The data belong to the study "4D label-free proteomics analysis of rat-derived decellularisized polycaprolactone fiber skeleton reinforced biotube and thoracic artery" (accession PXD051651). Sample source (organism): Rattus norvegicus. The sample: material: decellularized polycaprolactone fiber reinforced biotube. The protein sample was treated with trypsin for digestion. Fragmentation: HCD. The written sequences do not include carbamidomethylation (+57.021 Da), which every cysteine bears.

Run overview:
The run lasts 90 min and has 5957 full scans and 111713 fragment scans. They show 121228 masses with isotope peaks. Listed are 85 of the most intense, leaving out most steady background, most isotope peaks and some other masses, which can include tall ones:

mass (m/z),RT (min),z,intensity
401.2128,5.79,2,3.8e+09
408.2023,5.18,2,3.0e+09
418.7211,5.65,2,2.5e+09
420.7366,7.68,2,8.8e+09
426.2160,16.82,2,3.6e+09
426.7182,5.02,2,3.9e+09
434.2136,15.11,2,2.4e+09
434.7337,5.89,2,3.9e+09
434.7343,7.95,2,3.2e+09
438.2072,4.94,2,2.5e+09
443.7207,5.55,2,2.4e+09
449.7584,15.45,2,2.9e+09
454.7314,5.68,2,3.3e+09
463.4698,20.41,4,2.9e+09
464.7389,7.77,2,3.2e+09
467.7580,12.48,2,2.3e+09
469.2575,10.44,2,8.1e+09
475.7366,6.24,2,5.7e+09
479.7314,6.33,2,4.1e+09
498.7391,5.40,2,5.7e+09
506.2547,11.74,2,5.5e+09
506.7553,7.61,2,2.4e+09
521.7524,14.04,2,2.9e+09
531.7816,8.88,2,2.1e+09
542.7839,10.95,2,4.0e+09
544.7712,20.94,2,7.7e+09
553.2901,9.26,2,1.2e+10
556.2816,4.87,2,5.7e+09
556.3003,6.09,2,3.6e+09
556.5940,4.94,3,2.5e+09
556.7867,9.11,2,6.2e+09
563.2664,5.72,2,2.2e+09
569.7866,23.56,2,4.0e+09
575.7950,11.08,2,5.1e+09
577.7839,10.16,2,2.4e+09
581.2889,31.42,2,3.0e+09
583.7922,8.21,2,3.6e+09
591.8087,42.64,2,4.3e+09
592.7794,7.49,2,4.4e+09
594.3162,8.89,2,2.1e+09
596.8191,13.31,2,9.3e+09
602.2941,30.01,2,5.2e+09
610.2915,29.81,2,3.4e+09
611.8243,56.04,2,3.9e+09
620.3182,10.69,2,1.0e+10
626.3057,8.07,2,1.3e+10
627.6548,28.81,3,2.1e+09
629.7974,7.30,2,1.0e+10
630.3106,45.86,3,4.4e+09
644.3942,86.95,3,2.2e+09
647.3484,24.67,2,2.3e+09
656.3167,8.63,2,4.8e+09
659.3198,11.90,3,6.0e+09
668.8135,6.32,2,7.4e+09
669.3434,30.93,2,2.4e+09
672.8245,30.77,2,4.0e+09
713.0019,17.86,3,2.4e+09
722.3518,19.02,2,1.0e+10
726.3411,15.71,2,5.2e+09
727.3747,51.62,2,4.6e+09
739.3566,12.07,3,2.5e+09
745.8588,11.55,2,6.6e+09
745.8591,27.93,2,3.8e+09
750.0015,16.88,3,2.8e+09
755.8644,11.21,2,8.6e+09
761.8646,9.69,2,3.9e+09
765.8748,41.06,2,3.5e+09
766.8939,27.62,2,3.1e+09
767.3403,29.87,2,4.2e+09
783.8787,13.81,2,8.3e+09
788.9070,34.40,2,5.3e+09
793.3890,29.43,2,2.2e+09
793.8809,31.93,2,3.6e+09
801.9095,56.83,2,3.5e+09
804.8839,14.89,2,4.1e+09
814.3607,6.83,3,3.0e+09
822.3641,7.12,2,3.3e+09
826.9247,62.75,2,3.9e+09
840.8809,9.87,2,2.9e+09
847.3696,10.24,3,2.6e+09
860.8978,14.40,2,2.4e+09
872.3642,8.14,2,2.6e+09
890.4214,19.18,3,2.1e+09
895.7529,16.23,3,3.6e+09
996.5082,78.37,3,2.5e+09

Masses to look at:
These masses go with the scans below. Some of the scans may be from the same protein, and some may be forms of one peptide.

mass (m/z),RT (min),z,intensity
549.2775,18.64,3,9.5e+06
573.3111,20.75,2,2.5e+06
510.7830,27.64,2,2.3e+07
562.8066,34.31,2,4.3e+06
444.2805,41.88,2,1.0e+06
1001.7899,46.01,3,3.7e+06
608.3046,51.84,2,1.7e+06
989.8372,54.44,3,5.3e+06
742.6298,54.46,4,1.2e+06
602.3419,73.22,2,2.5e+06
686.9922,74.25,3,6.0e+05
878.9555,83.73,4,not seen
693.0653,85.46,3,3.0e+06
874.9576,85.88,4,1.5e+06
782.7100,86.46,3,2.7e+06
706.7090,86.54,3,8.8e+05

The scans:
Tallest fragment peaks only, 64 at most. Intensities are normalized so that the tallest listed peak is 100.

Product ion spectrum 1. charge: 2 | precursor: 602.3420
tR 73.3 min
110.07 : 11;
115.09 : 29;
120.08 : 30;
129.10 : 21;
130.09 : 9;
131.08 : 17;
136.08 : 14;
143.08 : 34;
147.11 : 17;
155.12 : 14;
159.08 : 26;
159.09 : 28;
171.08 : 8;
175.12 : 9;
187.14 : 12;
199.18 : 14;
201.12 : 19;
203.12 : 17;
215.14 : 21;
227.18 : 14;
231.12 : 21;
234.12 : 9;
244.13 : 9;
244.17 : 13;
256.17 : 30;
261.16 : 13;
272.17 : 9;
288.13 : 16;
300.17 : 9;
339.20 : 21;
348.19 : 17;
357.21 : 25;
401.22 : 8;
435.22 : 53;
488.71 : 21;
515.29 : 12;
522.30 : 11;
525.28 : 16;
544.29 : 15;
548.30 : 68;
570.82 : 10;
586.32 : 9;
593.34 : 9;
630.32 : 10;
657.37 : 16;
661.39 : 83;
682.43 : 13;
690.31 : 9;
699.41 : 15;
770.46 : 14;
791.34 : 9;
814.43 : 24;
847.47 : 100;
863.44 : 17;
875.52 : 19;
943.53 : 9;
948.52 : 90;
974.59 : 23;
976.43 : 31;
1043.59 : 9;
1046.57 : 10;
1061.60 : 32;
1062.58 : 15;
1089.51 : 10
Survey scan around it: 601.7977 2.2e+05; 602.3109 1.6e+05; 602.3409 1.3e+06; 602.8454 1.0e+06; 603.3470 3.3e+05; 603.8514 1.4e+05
Fragment annotation: y7 847.47, y8 948.52, y6 661.39, y5 548.30, y4 435.22, b2 143.08, y9 1061.60, b3 256.17, a2 115.09, imm(W) 159.09, b4 357.21, b4-18 339.20, internal LT 215.14, y1-18 129.10, internal LS 201.12, y1 147.11, y3 348.19, b5-18 525.28, internal IL 227.18, internal IL-28 199.18, y2 261.16, internal LT-28 187.14, y9-18(2+) 522.30, y2-17 244.13, internal WI-28 272.17, b9 943.53, internal WI 300.17, y1-17 130.09, y9-18 1043.59, internal LTW 401.22
Possible peptides:
1. AALTWILSSNK - 99%
From: LEM domain nuclear envelope protein 2 (Lemd2, A0ABK0LKT7)

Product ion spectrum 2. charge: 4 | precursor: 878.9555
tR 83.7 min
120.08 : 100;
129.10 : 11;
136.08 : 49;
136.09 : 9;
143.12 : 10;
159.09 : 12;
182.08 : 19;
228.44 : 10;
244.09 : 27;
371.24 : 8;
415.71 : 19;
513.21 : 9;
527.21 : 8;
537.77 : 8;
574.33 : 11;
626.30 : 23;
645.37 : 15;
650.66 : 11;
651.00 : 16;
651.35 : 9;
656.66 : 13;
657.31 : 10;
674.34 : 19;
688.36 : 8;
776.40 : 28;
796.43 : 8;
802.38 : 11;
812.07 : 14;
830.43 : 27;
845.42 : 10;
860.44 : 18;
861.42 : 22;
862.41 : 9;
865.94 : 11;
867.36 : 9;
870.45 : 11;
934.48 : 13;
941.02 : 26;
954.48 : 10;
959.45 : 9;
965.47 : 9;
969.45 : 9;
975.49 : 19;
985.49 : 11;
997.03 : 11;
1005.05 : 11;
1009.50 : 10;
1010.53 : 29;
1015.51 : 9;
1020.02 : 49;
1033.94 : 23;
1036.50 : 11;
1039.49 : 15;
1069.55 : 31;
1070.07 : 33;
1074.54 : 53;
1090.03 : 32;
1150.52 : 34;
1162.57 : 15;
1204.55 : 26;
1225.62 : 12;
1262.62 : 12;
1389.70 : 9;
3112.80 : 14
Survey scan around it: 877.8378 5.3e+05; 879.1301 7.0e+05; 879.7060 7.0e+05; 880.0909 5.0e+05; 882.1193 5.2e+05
Fragment annotation: imm(F) 120.08, y10 1074.54, b21(2+) 1020.02, b22(2+) 1069.55, b16(2+) 776.40, y8 830.43, b20-18(2+) 975.49, y8(2+) 415.71, b18(2+) 860.44, b20(3+) 656.66, b13-17 1225.62, y12 1262.62, y10(2+) 537.77, y13(2+) 688.36, y3 371.24
Possible peptides:
1. GGKPQFGLGELSAHATPAFTAVLTSPFPASGM(+15.99)PVR - 90%
From: Collagen type VIII alpha 2 chain (Col8a2, A0ABK0LM23)

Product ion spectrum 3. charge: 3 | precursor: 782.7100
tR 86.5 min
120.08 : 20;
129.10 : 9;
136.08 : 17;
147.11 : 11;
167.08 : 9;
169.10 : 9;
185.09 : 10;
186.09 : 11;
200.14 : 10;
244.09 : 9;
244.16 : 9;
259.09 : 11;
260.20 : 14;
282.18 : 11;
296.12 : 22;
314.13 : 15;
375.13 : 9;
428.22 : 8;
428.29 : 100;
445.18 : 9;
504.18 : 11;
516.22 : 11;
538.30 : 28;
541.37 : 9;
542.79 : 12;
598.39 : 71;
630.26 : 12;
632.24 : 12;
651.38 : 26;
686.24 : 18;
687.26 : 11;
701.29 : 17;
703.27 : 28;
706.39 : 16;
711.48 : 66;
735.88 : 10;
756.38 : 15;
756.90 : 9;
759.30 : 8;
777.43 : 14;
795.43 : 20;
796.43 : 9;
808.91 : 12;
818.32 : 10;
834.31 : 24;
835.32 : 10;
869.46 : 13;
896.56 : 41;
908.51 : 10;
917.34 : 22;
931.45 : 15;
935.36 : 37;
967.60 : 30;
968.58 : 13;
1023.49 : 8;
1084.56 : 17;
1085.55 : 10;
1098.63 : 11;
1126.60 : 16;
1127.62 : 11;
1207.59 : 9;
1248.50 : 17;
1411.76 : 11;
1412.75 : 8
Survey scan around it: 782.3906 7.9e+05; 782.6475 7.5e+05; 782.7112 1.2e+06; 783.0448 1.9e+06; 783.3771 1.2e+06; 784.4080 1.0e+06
Fragment annotation: y4 428.29, y6 598.39, y7 711.48, y9 896.56, b8 935.36, y10 967.60, b6 703.27, b7 834.31, internal PSE-18 296.12, b6-17 686.24, b11 1248.50, y14(2+) 706.39, internal PSE 314.13, y2 260.20, internal PSEMAN 630.26, b5 632.24, b4 504.18, y1 147.11, y14 1411.76, internal LPA 282.18, y11 1098.63, internal AN 186.09, internal PS 185.09, b2 244.09, y15(2+) 756.90, internal PS-18 167.08, b3 375.13, y5 541.37, y1-18 129.10, internal PSEM 445.18, internal PA 169.10
Possible peptides:
1. QDMEQAMTPSEMANALGLPALK - 98%
From: ADP-ribosylation factor-like protein 1 (Arl1, P61212)

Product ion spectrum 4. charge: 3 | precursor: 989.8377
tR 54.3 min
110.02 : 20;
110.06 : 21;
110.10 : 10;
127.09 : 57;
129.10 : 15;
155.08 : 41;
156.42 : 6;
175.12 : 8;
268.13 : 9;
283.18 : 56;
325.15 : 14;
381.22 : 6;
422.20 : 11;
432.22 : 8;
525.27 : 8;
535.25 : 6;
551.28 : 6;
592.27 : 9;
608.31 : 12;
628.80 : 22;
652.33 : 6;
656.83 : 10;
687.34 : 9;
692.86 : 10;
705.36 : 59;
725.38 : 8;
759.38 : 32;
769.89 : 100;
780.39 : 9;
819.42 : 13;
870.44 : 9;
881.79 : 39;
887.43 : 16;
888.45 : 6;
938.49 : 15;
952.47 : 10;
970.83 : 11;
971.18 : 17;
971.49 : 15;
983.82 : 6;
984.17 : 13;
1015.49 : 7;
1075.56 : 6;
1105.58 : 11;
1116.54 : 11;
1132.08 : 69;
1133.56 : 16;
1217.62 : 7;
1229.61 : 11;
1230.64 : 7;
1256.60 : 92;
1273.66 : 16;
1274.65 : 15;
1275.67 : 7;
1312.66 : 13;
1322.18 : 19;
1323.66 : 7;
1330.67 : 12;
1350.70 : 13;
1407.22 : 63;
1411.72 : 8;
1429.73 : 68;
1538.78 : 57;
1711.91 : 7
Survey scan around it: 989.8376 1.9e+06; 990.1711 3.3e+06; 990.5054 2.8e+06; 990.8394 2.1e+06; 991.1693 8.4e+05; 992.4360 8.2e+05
Fragment annotation: y16(2+) 769.89, y13 1256.60, y24(2+) 1132.08, b16 1429.73, y30(2+) 1407.22, b8 705.36, a2 127.09, y16 1538.78, internal PGK 283.18, b2 155.08, y7 759.38, y13(2+) 628.80, y28(2+) 1322.18, y9 887.43, y27(2+) 1273.66, y30(3+) 938.49, b4 325.15, p-17(3+) 984.17, y17(2+) 819.42, b15-18 1312.66, y29(2+) 1350.70, b15 1330.67, b14 1229.61, b13 1116.54, b5 422.20, y31(3+) 970.83, y14(2+) 692.86, b8-18 687.34, b3 268.13, b7 592.27, y1 175.12, internal P(+15.99)GPSGI 525.27, b16-18 1411.72, b30(2+) 1323.66, b19 1711.91, y10 1015.49, b6 535.25, p-18(3+) 983.82, internal PP(+15.99)GL 381.22, y23(2+) 1075.56
Possible peptides:
1. GPP(+15.99)GPP(+15.99)GLP(+15.99)GPSGITVPGKP(+15.99)GAQGAP(+15.99)GPP(+15.99)GFR - 65%
From: Collagen type VIII alpha 2 chain (Col8a2, A0ABK0LM23), if the peptide is right

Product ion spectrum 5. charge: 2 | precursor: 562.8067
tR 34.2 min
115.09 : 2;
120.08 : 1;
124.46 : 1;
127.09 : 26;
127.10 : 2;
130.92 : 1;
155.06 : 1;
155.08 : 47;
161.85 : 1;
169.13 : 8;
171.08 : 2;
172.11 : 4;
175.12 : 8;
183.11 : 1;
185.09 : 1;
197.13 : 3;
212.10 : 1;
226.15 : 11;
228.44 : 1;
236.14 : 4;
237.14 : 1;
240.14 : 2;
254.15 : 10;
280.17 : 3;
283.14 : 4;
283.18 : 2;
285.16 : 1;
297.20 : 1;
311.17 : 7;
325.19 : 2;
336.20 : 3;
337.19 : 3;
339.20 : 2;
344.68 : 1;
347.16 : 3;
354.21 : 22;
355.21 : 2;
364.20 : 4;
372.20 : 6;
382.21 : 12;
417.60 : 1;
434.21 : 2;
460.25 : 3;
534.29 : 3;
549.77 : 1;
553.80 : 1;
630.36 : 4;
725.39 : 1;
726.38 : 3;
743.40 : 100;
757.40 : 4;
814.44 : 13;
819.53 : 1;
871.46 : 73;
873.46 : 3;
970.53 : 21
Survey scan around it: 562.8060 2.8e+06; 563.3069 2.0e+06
Fragment annotation: y7 743.40, y9 871.46, b2 155.08, a2 127.09, a5 354.21, y10 970.53, y8 814.44, b5 382.21, a3 226.15, b3 254.15, y1 175.12, internal PV-28 169.13, b4 311.17, y7(2+) 372.20, b5-18 364.20, y6 630.36, b3-18 236.14, y11(2+) 534.29, y7-17 726.38, y4 460.25, internal PV 197.13, y3 347.16, internal PVGA 325.19, internal P(+15.99)G 171.08, a4 283.18, y7-18 725.39, p-18(2+) 553.80, internal AP(+15.99) 185.09
Possible peptides:
1. GPVGAP(+15.99)GLLGDR - 90%
From: Collagen type VIII alpha 2 chain (Col8a2, A0ABK0LM23)

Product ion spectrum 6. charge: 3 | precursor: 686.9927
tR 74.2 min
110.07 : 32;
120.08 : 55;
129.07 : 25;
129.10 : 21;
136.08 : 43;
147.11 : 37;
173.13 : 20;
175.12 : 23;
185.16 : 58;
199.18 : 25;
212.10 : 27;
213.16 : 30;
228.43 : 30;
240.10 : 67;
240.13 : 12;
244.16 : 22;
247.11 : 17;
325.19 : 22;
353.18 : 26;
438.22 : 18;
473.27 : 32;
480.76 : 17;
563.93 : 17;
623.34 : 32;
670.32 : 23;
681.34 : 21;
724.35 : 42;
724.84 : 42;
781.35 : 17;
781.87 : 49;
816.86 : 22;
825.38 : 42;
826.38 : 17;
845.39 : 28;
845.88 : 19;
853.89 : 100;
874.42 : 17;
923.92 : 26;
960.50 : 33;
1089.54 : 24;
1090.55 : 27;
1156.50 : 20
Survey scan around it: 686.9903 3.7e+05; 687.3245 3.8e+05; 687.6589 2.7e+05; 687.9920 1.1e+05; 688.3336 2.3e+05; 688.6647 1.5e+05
Fragment annotation: y16(2+) 853.89, b2 240.10, imm(F) 120.08, y14(2+) 781.87, y13(2+) 724.35, y15(2+) 825.38, y1 147.11, imm(H) 110.07, y5 623.34, a2 212.10, y9 iso1 1090.55, b3 353.18, y9 1089.54, a3 325.19, y15-17(2+) 816.86, y1-18 129.10, y8(2+) 480.76
Possible peptides:
1. (-17.03)-QQLGSDSGDVESHLSFLEK - 99%
From: Apolipoprotein A-IV (Apoa4, P02651)

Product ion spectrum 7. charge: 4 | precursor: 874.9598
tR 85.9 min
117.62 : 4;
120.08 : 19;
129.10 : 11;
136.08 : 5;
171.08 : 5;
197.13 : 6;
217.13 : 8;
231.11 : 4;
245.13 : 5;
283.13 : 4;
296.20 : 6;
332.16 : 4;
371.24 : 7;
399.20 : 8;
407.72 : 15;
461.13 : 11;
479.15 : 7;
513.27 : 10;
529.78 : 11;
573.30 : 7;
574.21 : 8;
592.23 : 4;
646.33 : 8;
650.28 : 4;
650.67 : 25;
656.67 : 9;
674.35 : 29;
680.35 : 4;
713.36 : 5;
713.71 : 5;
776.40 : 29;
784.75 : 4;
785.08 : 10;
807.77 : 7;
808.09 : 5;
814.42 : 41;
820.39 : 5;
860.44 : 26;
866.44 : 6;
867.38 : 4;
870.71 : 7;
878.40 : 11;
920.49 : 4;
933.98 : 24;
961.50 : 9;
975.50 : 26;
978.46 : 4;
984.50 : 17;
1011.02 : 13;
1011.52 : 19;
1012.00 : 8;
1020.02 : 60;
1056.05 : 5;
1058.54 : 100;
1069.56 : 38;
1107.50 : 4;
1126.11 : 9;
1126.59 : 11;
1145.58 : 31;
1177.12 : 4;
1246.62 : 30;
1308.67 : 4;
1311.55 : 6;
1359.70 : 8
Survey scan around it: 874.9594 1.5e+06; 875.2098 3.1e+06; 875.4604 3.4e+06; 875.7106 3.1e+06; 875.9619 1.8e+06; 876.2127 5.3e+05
Compared with scan 2, the neutral mass is about 15.98 Da lighter. Shared peaks include scan 2's b16(2+), b18(2+), b20(3+), b21(2+), b22(2+) and y3. Shifted by that mass, divided by the ion's charge: that scan's y8 to 814.42, y8(2+) to 407.72, y10 to 1058.54, y10(2+) to 529.78, y12 to 1246.62.
Fragment annotation: y10 1058.54, b21(2+) 1020.02, y8 814.42, b22(2+) 1069.56, y11 1145.58, y12 1246.62, b16(2+) 776.40, b18(2+) 860.44, b20-18(2+) 975.50, b19(2+) 933.98, b21-17(2+) 1011.52, imm(F) 120.08, b20(2+) 984.50, y8(2+) 407.72, b21-18(2+) 1011.02, y10(2+) 529.78, b20(3+) 656.67, b23(2+) 1126.11, y9 961.50, internal PF-28 217.13, y6 646.33, y8-17(2+) 399.20, y13 1359.70, y11(2+) 573.30, y3 371.24, p-17(4+) 870.71, internal PV 197.13, internal PF 245.13, b22(3+) 713.36, b24(3+) 784.75, y13(2+) 680.35, internal SPF 332.16
Possible peptides:
1. GGKPQFGLGELSAHATPAFTAVLTSPFPASGMPVR - 90%
From: Collagen type VIII alpha 2 chain (Col8a2, A0ABK0LM23)

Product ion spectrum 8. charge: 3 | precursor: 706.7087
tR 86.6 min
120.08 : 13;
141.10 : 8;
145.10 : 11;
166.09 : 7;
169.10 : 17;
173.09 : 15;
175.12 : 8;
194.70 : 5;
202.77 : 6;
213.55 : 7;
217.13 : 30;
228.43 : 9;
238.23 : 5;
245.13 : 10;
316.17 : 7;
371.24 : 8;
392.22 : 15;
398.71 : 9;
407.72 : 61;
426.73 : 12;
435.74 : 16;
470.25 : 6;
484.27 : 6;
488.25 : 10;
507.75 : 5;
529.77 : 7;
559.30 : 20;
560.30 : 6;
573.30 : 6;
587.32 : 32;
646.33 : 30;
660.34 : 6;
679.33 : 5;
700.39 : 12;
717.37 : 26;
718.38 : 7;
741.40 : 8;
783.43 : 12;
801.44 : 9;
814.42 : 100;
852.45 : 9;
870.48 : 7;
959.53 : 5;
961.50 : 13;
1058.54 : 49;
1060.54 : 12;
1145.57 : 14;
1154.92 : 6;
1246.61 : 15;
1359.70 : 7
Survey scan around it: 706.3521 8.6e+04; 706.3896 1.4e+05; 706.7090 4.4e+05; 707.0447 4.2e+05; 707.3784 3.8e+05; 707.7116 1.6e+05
Relative to scan 7, this peptide measures about 1378.71 Da lighter. Shared peaks include that scan's y8(2+), y9, y10, y10(2+), y11, y11(2+), y12 and y13.
Fragment annotation: y8 814.42, y8(2+) 407.72, y10 1058.54, internal PAFTAV 587.32, y6 646.33, internal PF-28 217.13, y7 717.37, y5 559.30, internal PA 169.10, y12 1246.61, b2 173.09, y11 1145.57, imm(F) 120.08, y9 961.50, a2 145.10, b5 488.25, internal PF 245.13, y8-18(2+) 398.71, y3 371.24, internal PA-28 141.10, y1 175.12, b8-18 741.40, internal PAF 316.17, y13 1359.70, y10(2+) 529.77, b7 660.34, y11(2+) 573.30, y4-18 484.27
Possible peptides:
1. ATPAFTAVLTSPFPASGMPVR - 99%
From: Collagen type VIII alpha 2 chain (Col8a2, A0ABK0LM23)

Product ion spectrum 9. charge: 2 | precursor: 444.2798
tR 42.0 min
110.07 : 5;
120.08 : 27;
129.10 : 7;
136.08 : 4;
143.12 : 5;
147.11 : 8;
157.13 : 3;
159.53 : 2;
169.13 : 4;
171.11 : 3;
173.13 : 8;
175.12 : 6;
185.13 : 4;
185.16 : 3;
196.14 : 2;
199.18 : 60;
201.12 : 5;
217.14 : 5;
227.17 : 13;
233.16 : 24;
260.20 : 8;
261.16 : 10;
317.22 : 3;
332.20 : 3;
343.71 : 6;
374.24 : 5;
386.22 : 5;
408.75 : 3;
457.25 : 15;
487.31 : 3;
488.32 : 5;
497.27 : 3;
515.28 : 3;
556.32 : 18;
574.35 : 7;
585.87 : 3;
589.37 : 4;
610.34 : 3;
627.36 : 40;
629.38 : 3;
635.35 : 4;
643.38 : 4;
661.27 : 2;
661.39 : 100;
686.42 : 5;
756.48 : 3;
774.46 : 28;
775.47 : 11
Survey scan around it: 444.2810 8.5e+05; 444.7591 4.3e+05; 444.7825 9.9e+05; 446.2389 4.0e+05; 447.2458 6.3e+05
Fragment annotation: y7 661.39, a2 199.18, b2 227.17, y1 147.11, y2 260.20, internal LS-28 173.13, y1-18 129.10, y6 574.35, y4 374.24, internal LG-28 143.12, internal LS 201.12, y7-18 643.38, y3 317.22, internal LG 171.11
Possible peptides:
1. LLSSLGGIK - 99%
From: Stalled ribosome sensor GCN1 (Gcn1, F1LRI5)
Likely interfering peptide: LFAVAPNR, 2+, precursor 444.26. Ions: y1 175.12, b2 261.16, y3 386.22, y4 457.25, y5 556.32, y6 627.36

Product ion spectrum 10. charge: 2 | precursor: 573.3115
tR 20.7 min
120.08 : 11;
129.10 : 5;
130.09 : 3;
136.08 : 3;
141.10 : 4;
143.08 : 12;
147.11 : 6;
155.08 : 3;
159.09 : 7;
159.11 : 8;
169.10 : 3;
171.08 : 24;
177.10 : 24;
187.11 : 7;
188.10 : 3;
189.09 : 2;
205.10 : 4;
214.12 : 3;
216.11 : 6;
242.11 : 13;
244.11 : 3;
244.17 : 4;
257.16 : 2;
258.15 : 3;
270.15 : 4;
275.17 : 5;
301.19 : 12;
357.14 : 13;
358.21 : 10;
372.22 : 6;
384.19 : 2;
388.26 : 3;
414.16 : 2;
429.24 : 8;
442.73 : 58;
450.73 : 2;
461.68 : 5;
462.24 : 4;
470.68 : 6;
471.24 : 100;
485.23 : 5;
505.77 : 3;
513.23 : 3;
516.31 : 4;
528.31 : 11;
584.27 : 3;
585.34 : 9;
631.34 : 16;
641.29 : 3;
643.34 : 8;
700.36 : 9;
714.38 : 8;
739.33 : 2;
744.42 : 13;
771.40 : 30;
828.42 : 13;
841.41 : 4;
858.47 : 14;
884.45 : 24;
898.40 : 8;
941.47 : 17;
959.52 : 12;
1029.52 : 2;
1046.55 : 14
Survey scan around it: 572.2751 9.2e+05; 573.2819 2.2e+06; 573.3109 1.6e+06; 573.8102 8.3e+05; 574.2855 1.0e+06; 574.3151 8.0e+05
Fragment annotation: y5 631.34, y7 858.47, y9 1046.55, y6 744.42, y8 959.52, a2 159.11, b2 187.11, y1 147.11, y2 275.17, y1-18 129.10, y4 516.31, b3-18 270.15, y3 388.26, y1-17 130.09, y2-17 258.15, b2-18 169.10, y9-17 1029.52, y2-18 257.16, b4-18 384.19
Possible peptides:
1. VSTNIDQLQK - 99%
From: Apolipoprotein A-IV (Apoa4, P02651)

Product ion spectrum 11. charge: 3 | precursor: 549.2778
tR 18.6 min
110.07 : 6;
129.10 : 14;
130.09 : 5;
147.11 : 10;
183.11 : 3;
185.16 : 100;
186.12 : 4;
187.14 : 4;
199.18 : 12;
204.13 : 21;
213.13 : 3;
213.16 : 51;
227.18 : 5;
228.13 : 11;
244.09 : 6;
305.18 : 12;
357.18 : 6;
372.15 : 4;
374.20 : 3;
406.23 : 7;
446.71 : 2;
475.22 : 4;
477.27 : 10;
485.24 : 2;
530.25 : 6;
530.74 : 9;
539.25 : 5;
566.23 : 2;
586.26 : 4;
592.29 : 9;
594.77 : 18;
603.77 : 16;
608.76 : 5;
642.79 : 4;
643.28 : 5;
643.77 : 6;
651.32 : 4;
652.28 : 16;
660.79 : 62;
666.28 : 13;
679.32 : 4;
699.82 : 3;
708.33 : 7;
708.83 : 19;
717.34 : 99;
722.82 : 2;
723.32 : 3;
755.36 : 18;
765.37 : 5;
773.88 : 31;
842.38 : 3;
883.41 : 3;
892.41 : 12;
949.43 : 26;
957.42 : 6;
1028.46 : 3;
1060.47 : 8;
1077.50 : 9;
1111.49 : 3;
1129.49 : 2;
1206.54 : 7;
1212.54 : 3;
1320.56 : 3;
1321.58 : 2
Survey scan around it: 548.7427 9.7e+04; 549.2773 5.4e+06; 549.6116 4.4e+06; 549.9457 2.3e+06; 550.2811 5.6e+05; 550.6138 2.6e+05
Fragment annotation: a2 185.16, y13(2+) 717.34, y12(2+) 660.79, b2 213.16, y14(2+) 773.88, y9 949.43, y2 204.13, y13-17(2+) 708.83, y11-18(2+) 594.77, y7 755.36, y12-17(2+) 652.28, y11(2+) 603.77, y1-18 129.10, y3 305.18, internal LL-28 199.18, y8 892.41, internal LN 228.13, y5 477.27, y1 147.11, y10-17(2+) 530.74, y10 1077.50, y6 592.29, y10-17 1060.47, y4 406.23, y11 1206.54, y13-18(2+) 708.33, internal NE 244.09, imm(H) 110.07, internal LNE 357.18, y10-18(2+) 530.25, y1-17 130.09, y10(2+) 539.25, internal LL 227.18, y2-18 186.12, y9(2+) 475.22, internal NEQ 372.15, y8(2+) 446.71, internal LNEQ 485.24
Possible peptides:
1. VLLNEQGHYDATTGK - 99%
From: Complement C1q tumor necrosis factor-related protein 5 (C1qtnf5, Q5FVH0)

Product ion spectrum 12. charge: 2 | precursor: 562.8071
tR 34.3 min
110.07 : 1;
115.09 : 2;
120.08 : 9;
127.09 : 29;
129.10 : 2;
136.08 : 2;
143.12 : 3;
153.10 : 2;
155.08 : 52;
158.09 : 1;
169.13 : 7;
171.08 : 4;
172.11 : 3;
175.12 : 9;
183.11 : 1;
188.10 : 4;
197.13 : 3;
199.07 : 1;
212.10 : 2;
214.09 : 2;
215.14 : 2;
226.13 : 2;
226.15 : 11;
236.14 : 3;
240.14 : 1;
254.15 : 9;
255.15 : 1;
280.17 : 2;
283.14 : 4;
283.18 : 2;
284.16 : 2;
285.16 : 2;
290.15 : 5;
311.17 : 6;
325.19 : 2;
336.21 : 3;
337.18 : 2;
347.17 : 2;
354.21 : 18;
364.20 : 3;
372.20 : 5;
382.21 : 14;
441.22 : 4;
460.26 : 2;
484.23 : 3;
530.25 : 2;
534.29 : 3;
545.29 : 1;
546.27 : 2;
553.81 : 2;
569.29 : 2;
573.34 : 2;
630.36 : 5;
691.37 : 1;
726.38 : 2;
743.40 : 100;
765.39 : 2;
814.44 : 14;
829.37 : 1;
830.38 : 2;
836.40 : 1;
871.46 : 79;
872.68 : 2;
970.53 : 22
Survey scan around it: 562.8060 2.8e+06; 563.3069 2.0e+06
Same precursor as scan 5 and at about the same time. Recurring here: scan 5's y4, y6, y7, y7(2+), y8, y9, y10 and y11(2+).
Fragment annotation: y7 743.40, y9 871.46, b2 155.08, a2 127.09, y10 970.53, a5 354.21, y8 814.44, b5 382.21, a3 226.15, y1 175.12, b3 254.15, internal PV-28 169.13, b4 311.17, y7(2+) 372.20, y6 630.36, internal P(+15.99)G 171.08, b3-18 236.14, y11(2+) 534.29, internal PV 197.13, b5-18 364.20, a4 283.18, y4 460.26, y3 347.17, p-18(2+) 553.81, y7-17 726.38, internal P(+15.99)GL 284.16, y5 573.34, y1-17 158.09
Possible peptides:
1. GPVGAP(+15.99)GLLGDR - 90%
From: Collagen type VIII alpha 2 chain (Col8a2, A0ABK0LM23)

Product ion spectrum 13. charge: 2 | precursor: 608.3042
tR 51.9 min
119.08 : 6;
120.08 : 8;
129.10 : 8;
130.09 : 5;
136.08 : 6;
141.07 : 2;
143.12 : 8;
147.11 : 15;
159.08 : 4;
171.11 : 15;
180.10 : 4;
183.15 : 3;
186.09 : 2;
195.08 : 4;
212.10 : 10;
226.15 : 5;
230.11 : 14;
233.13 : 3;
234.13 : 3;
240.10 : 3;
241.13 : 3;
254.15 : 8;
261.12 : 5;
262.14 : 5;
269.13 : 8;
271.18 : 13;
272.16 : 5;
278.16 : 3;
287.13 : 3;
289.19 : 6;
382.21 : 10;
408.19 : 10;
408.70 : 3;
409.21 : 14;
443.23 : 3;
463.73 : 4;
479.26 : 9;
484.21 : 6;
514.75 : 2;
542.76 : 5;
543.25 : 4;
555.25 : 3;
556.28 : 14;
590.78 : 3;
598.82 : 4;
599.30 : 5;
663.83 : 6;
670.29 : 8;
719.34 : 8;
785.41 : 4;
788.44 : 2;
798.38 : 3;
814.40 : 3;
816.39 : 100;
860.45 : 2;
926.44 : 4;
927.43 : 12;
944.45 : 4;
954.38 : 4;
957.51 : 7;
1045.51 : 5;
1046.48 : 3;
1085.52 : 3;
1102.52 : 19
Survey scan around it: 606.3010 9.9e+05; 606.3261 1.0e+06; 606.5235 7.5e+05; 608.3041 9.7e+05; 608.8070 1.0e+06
Fragment annotation: y6 816.39, y9 1102.52, y1 147.11, b2 171.11, y3 409.21, y4 556.28, internal TQ 230.11, y7-17 927.43, internal TQ-18 212.10, internal PYF 408.19, b4-18 382.21, b5-18 479.26, imm(F) 120.08, y5 719.34, internal GTQ-18 269.13, y1-18 129.10, a2 143.12, b3-18 254.15, internal PYFFD 670.29, imm(Y) 136.08, y2 262.14, b3 272.16, p-18(2+) 599.30, y1-17 130.09, internal PY 261.12, y9-18(2+) 542.76, y8 1045.51, y7-18(2+) 463.73, y7 944.45, y7-18 926.44, internal GT 159.08, y9-17(2+) 543.25, y6-18 798.38, y6(2+) 408.70, internal PY-28 233.13, internal GTQ 287.13, y8-17(2+) 514.75, internal GT-18 141.07
Possible peptides:
1. LGTQPYFFDK - 99%
From: Metaxin-2 (Mtx2, F7FAZ7)

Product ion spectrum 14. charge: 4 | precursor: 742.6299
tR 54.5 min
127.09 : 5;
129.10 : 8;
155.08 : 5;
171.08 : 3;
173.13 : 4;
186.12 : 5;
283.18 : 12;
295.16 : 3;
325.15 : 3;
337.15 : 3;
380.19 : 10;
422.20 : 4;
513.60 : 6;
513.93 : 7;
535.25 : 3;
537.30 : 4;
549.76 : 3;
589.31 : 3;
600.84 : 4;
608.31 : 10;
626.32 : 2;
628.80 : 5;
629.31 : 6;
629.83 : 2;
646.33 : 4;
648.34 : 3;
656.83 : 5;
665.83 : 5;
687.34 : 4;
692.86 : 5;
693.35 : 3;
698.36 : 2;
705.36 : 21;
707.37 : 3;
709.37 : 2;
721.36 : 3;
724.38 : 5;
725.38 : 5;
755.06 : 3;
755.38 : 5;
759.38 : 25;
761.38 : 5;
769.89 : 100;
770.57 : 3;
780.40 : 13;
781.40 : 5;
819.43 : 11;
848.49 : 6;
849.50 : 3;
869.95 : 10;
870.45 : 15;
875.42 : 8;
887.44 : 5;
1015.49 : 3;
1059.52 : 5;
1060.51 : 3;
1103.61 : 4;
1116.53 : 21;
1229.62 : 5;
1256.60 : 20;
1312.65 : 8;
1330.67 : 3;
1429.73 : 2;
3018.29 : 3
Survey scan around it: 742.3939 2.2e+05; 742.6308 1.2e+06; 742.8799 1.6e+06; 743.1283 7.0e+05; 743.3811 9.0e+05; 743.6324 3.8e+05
Fragment annotation: y16(2+) 769.89, y7 759.38, b8 705.36, b13 1116.53, y13 1256.60, y18(2+) iso1 870.45, internal PGK 283.18, y17(2+) 819.43, y7(2+) 380.19, y18(2+) 869.95, b10 875.42, b15-18 1312.65, y16(3+) iso1 513.93, y16(3+) 513.60, y6-17 629.31, y9 887.44, internal GK 186.12, a2 127.09, b12 1059.52, y16-17(2+) 761.38, b14 1229.62, b2 155.08, y14(2+) 692.86, y13(2+) 628.80, b5 422.20, b8-18 687.34, y6 646.33, b6 535.25, y10 1015.49, b15 1330.67, internal P(+15.99)G 171.08, y24(3+) 755.06, y5 589.31, y15(2+) 721.36, y5(2+) 295.16, b4 325.15, b16 1429.73, y22(3+) 698.36
Possible peptides:
1. GPP(+15.99)GPP(+15.99)GLP(+15.99)GPSGITVPGKP(+15.99)GAQGAP(+15.99)GPP(+15.99)GFR - 70%
From: Collagen type VIII alpha 2 chain (Col8a2, A0ABK0LM23), if the peptide is right

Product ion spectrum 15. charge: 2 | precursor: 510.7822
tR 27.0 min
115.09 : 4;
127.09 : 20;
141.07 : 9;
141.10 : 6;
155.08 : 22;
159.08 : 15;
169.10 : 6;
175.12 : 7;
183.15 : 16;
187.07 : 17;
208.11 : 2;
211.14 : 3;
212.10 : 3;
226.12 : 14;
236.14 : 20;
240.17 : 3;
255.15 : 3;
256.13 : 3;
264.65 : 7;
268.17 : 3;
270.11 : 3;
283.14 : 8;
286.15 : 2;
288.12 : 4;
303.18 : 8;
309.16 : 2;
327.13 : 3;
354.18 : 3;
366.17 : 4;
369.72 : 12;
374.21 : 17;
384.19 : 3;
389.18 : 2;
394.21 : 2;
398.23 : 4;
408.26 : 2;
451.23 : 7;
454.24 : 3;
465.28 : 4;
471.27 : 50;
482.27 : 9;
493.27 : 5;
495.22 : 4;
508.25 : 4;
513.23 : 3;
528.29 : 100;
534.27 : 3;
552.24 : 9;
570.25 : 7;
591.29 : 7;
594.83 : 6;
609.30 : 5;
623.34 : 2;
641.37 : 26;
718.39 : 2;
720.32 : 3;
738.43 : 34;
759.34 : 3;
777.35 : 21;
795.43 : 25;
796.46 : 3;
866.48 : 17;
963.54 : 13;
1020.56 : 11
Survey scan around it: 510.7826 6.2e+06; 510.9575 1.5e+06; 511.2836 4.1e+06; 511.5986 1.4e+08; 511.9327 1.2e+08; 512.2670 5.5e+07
Fragment annotation: y7 738.43, b2 155.08, a2 127.09, y8 866.48, y9 963.54, y7(2+) 369.72, y9(2+) 482.27, b3 283.14, y1 175.12, internal PQGPQ 508.25, a3 255.15
Possible peptides:
1. GPQGPQLPAR - 75%
2. GPQGPLQPAR - 10%
Two adjacent residues could be the other way round.
From: Probable G-protein coupled receptor 150 (Gpr150, A6I4F7), if the peptide is right
Likely interfering peptide: GETGPAGPAGPIGPAGAR, 3+, precursor 511.60. Ions: b2 187.07, b3 288.12, y3 303.18, y4 374.21, y5 471.27, b6 513.23, y6 528.29, b7 570.25, y7 641.37, y12 1020.56

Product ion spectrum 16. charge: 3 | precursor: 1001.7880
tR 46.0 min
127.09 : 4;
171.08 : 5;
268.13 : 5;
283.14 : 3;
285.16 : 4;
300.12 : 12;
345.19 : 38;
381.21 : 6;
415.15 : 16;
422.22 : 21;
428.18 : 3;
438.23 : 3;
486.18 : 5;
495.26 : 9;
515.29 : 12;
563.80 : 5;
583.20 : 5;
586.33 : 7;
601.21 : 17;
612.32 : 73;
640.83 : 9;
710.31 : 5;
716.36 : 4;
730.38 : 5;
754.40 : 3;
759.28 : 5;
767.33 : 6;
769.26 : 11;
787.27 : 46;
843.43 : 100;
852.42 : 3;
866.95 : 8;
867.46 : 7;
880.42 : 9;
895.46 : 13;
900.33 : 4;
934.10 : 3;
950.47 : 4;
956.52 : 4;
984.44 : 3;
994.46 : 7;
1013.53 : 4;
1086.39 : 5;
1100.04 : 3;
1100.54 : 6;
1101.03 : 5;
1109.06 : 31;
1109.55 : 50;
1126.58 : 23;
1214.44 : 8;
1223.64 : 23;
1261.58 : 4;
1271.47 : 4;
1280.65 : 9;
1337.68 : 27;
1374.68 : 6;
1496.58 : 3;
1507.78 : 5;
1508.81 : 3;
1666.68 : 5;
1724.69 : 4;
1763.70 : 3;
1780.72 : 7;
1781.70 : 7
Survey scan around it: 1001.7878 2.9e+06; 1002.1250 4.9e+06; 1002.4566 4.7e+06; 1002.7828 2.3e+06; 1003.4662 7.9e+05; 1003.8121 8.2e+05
Fragment annotation: y9 843.43, y13(2+) 612.32, y12-17 1109.55, b8 787.27, y3 345.19, y24(2+) 1109.06, y15 1337.68, y13 1223.64, y12 1126.58, y9(2+) 422.22, b6 601.21, internal P(+15.99)GED 415.15, y20(2+) 895.46, b3 300.12, y5 515.29, b8-18 769.26, y14 1280.65, y14(2+) 640.83, y19(2+) 866.95, b12 1214.44, b19 1780.72, y6 586.33, internal PP(+15.99)GL 381.21, y24-17(2+) 1100.54, y8 730.38, a8 759.28, b17 1666.68, internal P(+15.99)G 171.08, b11 1086.39, b6-18 583.20, y17 1507.78, internal GPP(+15.99) 268.13, b5 486.18, y12(2+) 563.80, y21-18(2+) 950.47, b13 1271.47, b9 900.33, y6-17(2+) 285.16, y11 1013.53, y10 956.52, internal P(+15.99)GEQ 428.18, internal QGP 283.14, b19-17 1763.70, b15 1496.58, y17(2+) 754.40, y24-18(2+) 1100.04
Possible peptides:
1. GEP(+15.99)GEDGEP(+15.99)GEQGPQGLGGPP(+15.99)GLP(+15.99)GSAGLP(+15.99)GR - 70%
From: Collagen type VIII alpha 2 chain (Col8a2, A0ABK0LM23), if the peptide is right

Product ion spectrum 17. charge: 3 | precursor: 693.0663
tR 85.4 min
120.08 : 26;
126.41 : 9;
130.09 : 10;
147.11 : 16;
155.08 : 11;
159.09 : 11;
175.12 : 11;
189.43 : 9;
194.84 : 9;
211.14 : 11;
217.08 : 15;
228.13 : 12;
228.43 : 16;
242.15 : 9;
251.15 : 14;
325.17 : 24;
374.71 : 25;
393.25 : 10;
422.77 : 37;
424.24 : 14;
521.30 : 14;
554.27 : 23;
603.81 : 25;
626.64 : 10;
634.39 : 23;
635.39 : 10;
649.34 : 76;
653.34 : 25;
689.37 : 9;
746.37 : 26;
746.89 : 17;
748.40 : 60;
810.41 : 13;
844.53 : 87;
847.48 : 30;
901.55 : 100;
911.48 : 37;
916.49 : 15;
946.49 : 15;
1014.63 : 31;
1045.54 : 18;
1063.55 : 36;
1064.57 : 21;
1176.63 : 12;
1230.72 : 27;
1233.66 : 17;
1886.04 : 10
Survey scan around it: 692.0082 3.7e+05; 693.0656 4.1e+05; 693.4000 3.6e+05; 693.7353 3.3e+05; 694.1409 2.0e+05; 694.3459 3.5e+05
Fragment annotation: y8 901.55, y7 844.53, b6 649.34, b7 748.40, y7(2+) 422.77, b10 1063.55, y9 1014.63, b8 847.48, y11 1230.72, imm(F) 120.08, b7(2+) 374.71, b6(2+) 325.17, y5 634.39, b10-18 1045.54, b12 1233.66, y1 147.11, internal SE 217.08, b17(2+) 916.49, y4 521.30, b2 251.15, b8(2+) 424.24, b11 1176.63, internal QV 228.13, internal PI 211.14, internal GP 155.08, y1-17 130.09, y3 393.25, internal IQ 242.15
Possible peptides:
1. IHVGNQVVSELGPIIQFVK - 99%
From: Metaxin-2 (Mtx2, F7FAZ7)

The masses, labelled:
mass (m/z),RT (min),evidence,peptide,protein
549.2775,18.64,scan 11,VLLNEQGHYDATTGK,C1qtnf5
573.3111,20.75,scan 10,VSTNIDQLQK,Apoa4
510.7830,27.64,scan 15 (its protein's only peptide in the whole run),GPQGPQLPAR (uncertain),"Gpr150, if the peptide is right (rests on one peptide)"
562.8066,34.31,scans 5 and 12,GPVGAP(+15.99)GLLGDR,Col8a2
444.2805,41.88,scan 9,LLSSLGGIK,Gcn1
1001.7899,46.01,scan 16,GEP(+15.99)GEDGEP(+15.99)GEQGPQGLGGPP(+15.99)GLP(+15.99)GSAGLP(+15.99)GR (uncertain),"Col8a2, if the peptide is right"
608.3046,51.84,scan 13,LGTQPYFFDK,Mtx2
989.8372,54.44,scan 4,GPP(+15.99)GPP(+15.99)GLP(+15.99)GPSGITVPGKP(+15.99)GAQGAP(+15.99)GPP(+15.99)GFR (uncertain),"Col8a2, if the peptide is right"
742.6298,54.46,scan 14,GPP(+15.99)GPP(+15.99)GLP(+15.99)GPSGITVPGKP(+15.99)GAQGAP(+15.99)GPP(+15.99)GFR (uncertain),"Col8a2, if the peptide is right"
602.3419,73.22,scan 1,AALTWILSSNK,Lemd2
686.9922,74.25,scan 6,(-17.03)-QQLGSDSGDVESHLSFLEK,Apoa4
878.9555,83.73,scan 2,GGKPQFGLGELSAHATPAFTAVLTSPFPASGM(+15.99)PVR,Col8a2
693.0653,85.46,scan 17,IHVGNQVVSELGPIIQFVK,Mtx2
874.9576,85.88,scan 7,GGKPQFGLGELSAHATPAFTAVLTSPFPASGMPVR,Col8a2
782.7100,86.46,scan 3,QDMEQAMTPSEMANALGLPALK,Arl1
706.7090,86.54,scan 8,ATPAFTAVLTSPFPASGMPVR,Col8a2

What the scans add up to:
- Scans 2, 5, 7, 8 and 12: 3 peptides of Collagen type VIII alpha 2 chain (Col8a2, A0ABK0LM23). These scans cover residues 324-335 and 546-580 of its 690 residues. Scans 4, 14 and 16 may belong here too.
- Scans 6 and 10: 2 peptides of Apolipoprotein A-IV (Apoa4, P02651). These scans cover residues 256-265 and 327-345 of its 391 residues.
- Scans 13 and 17: 2 peptides of Metaxin-2 (Mtx2, F7FAZ7). These scans cover residues 75-93 and 197-206 of its 263 residues.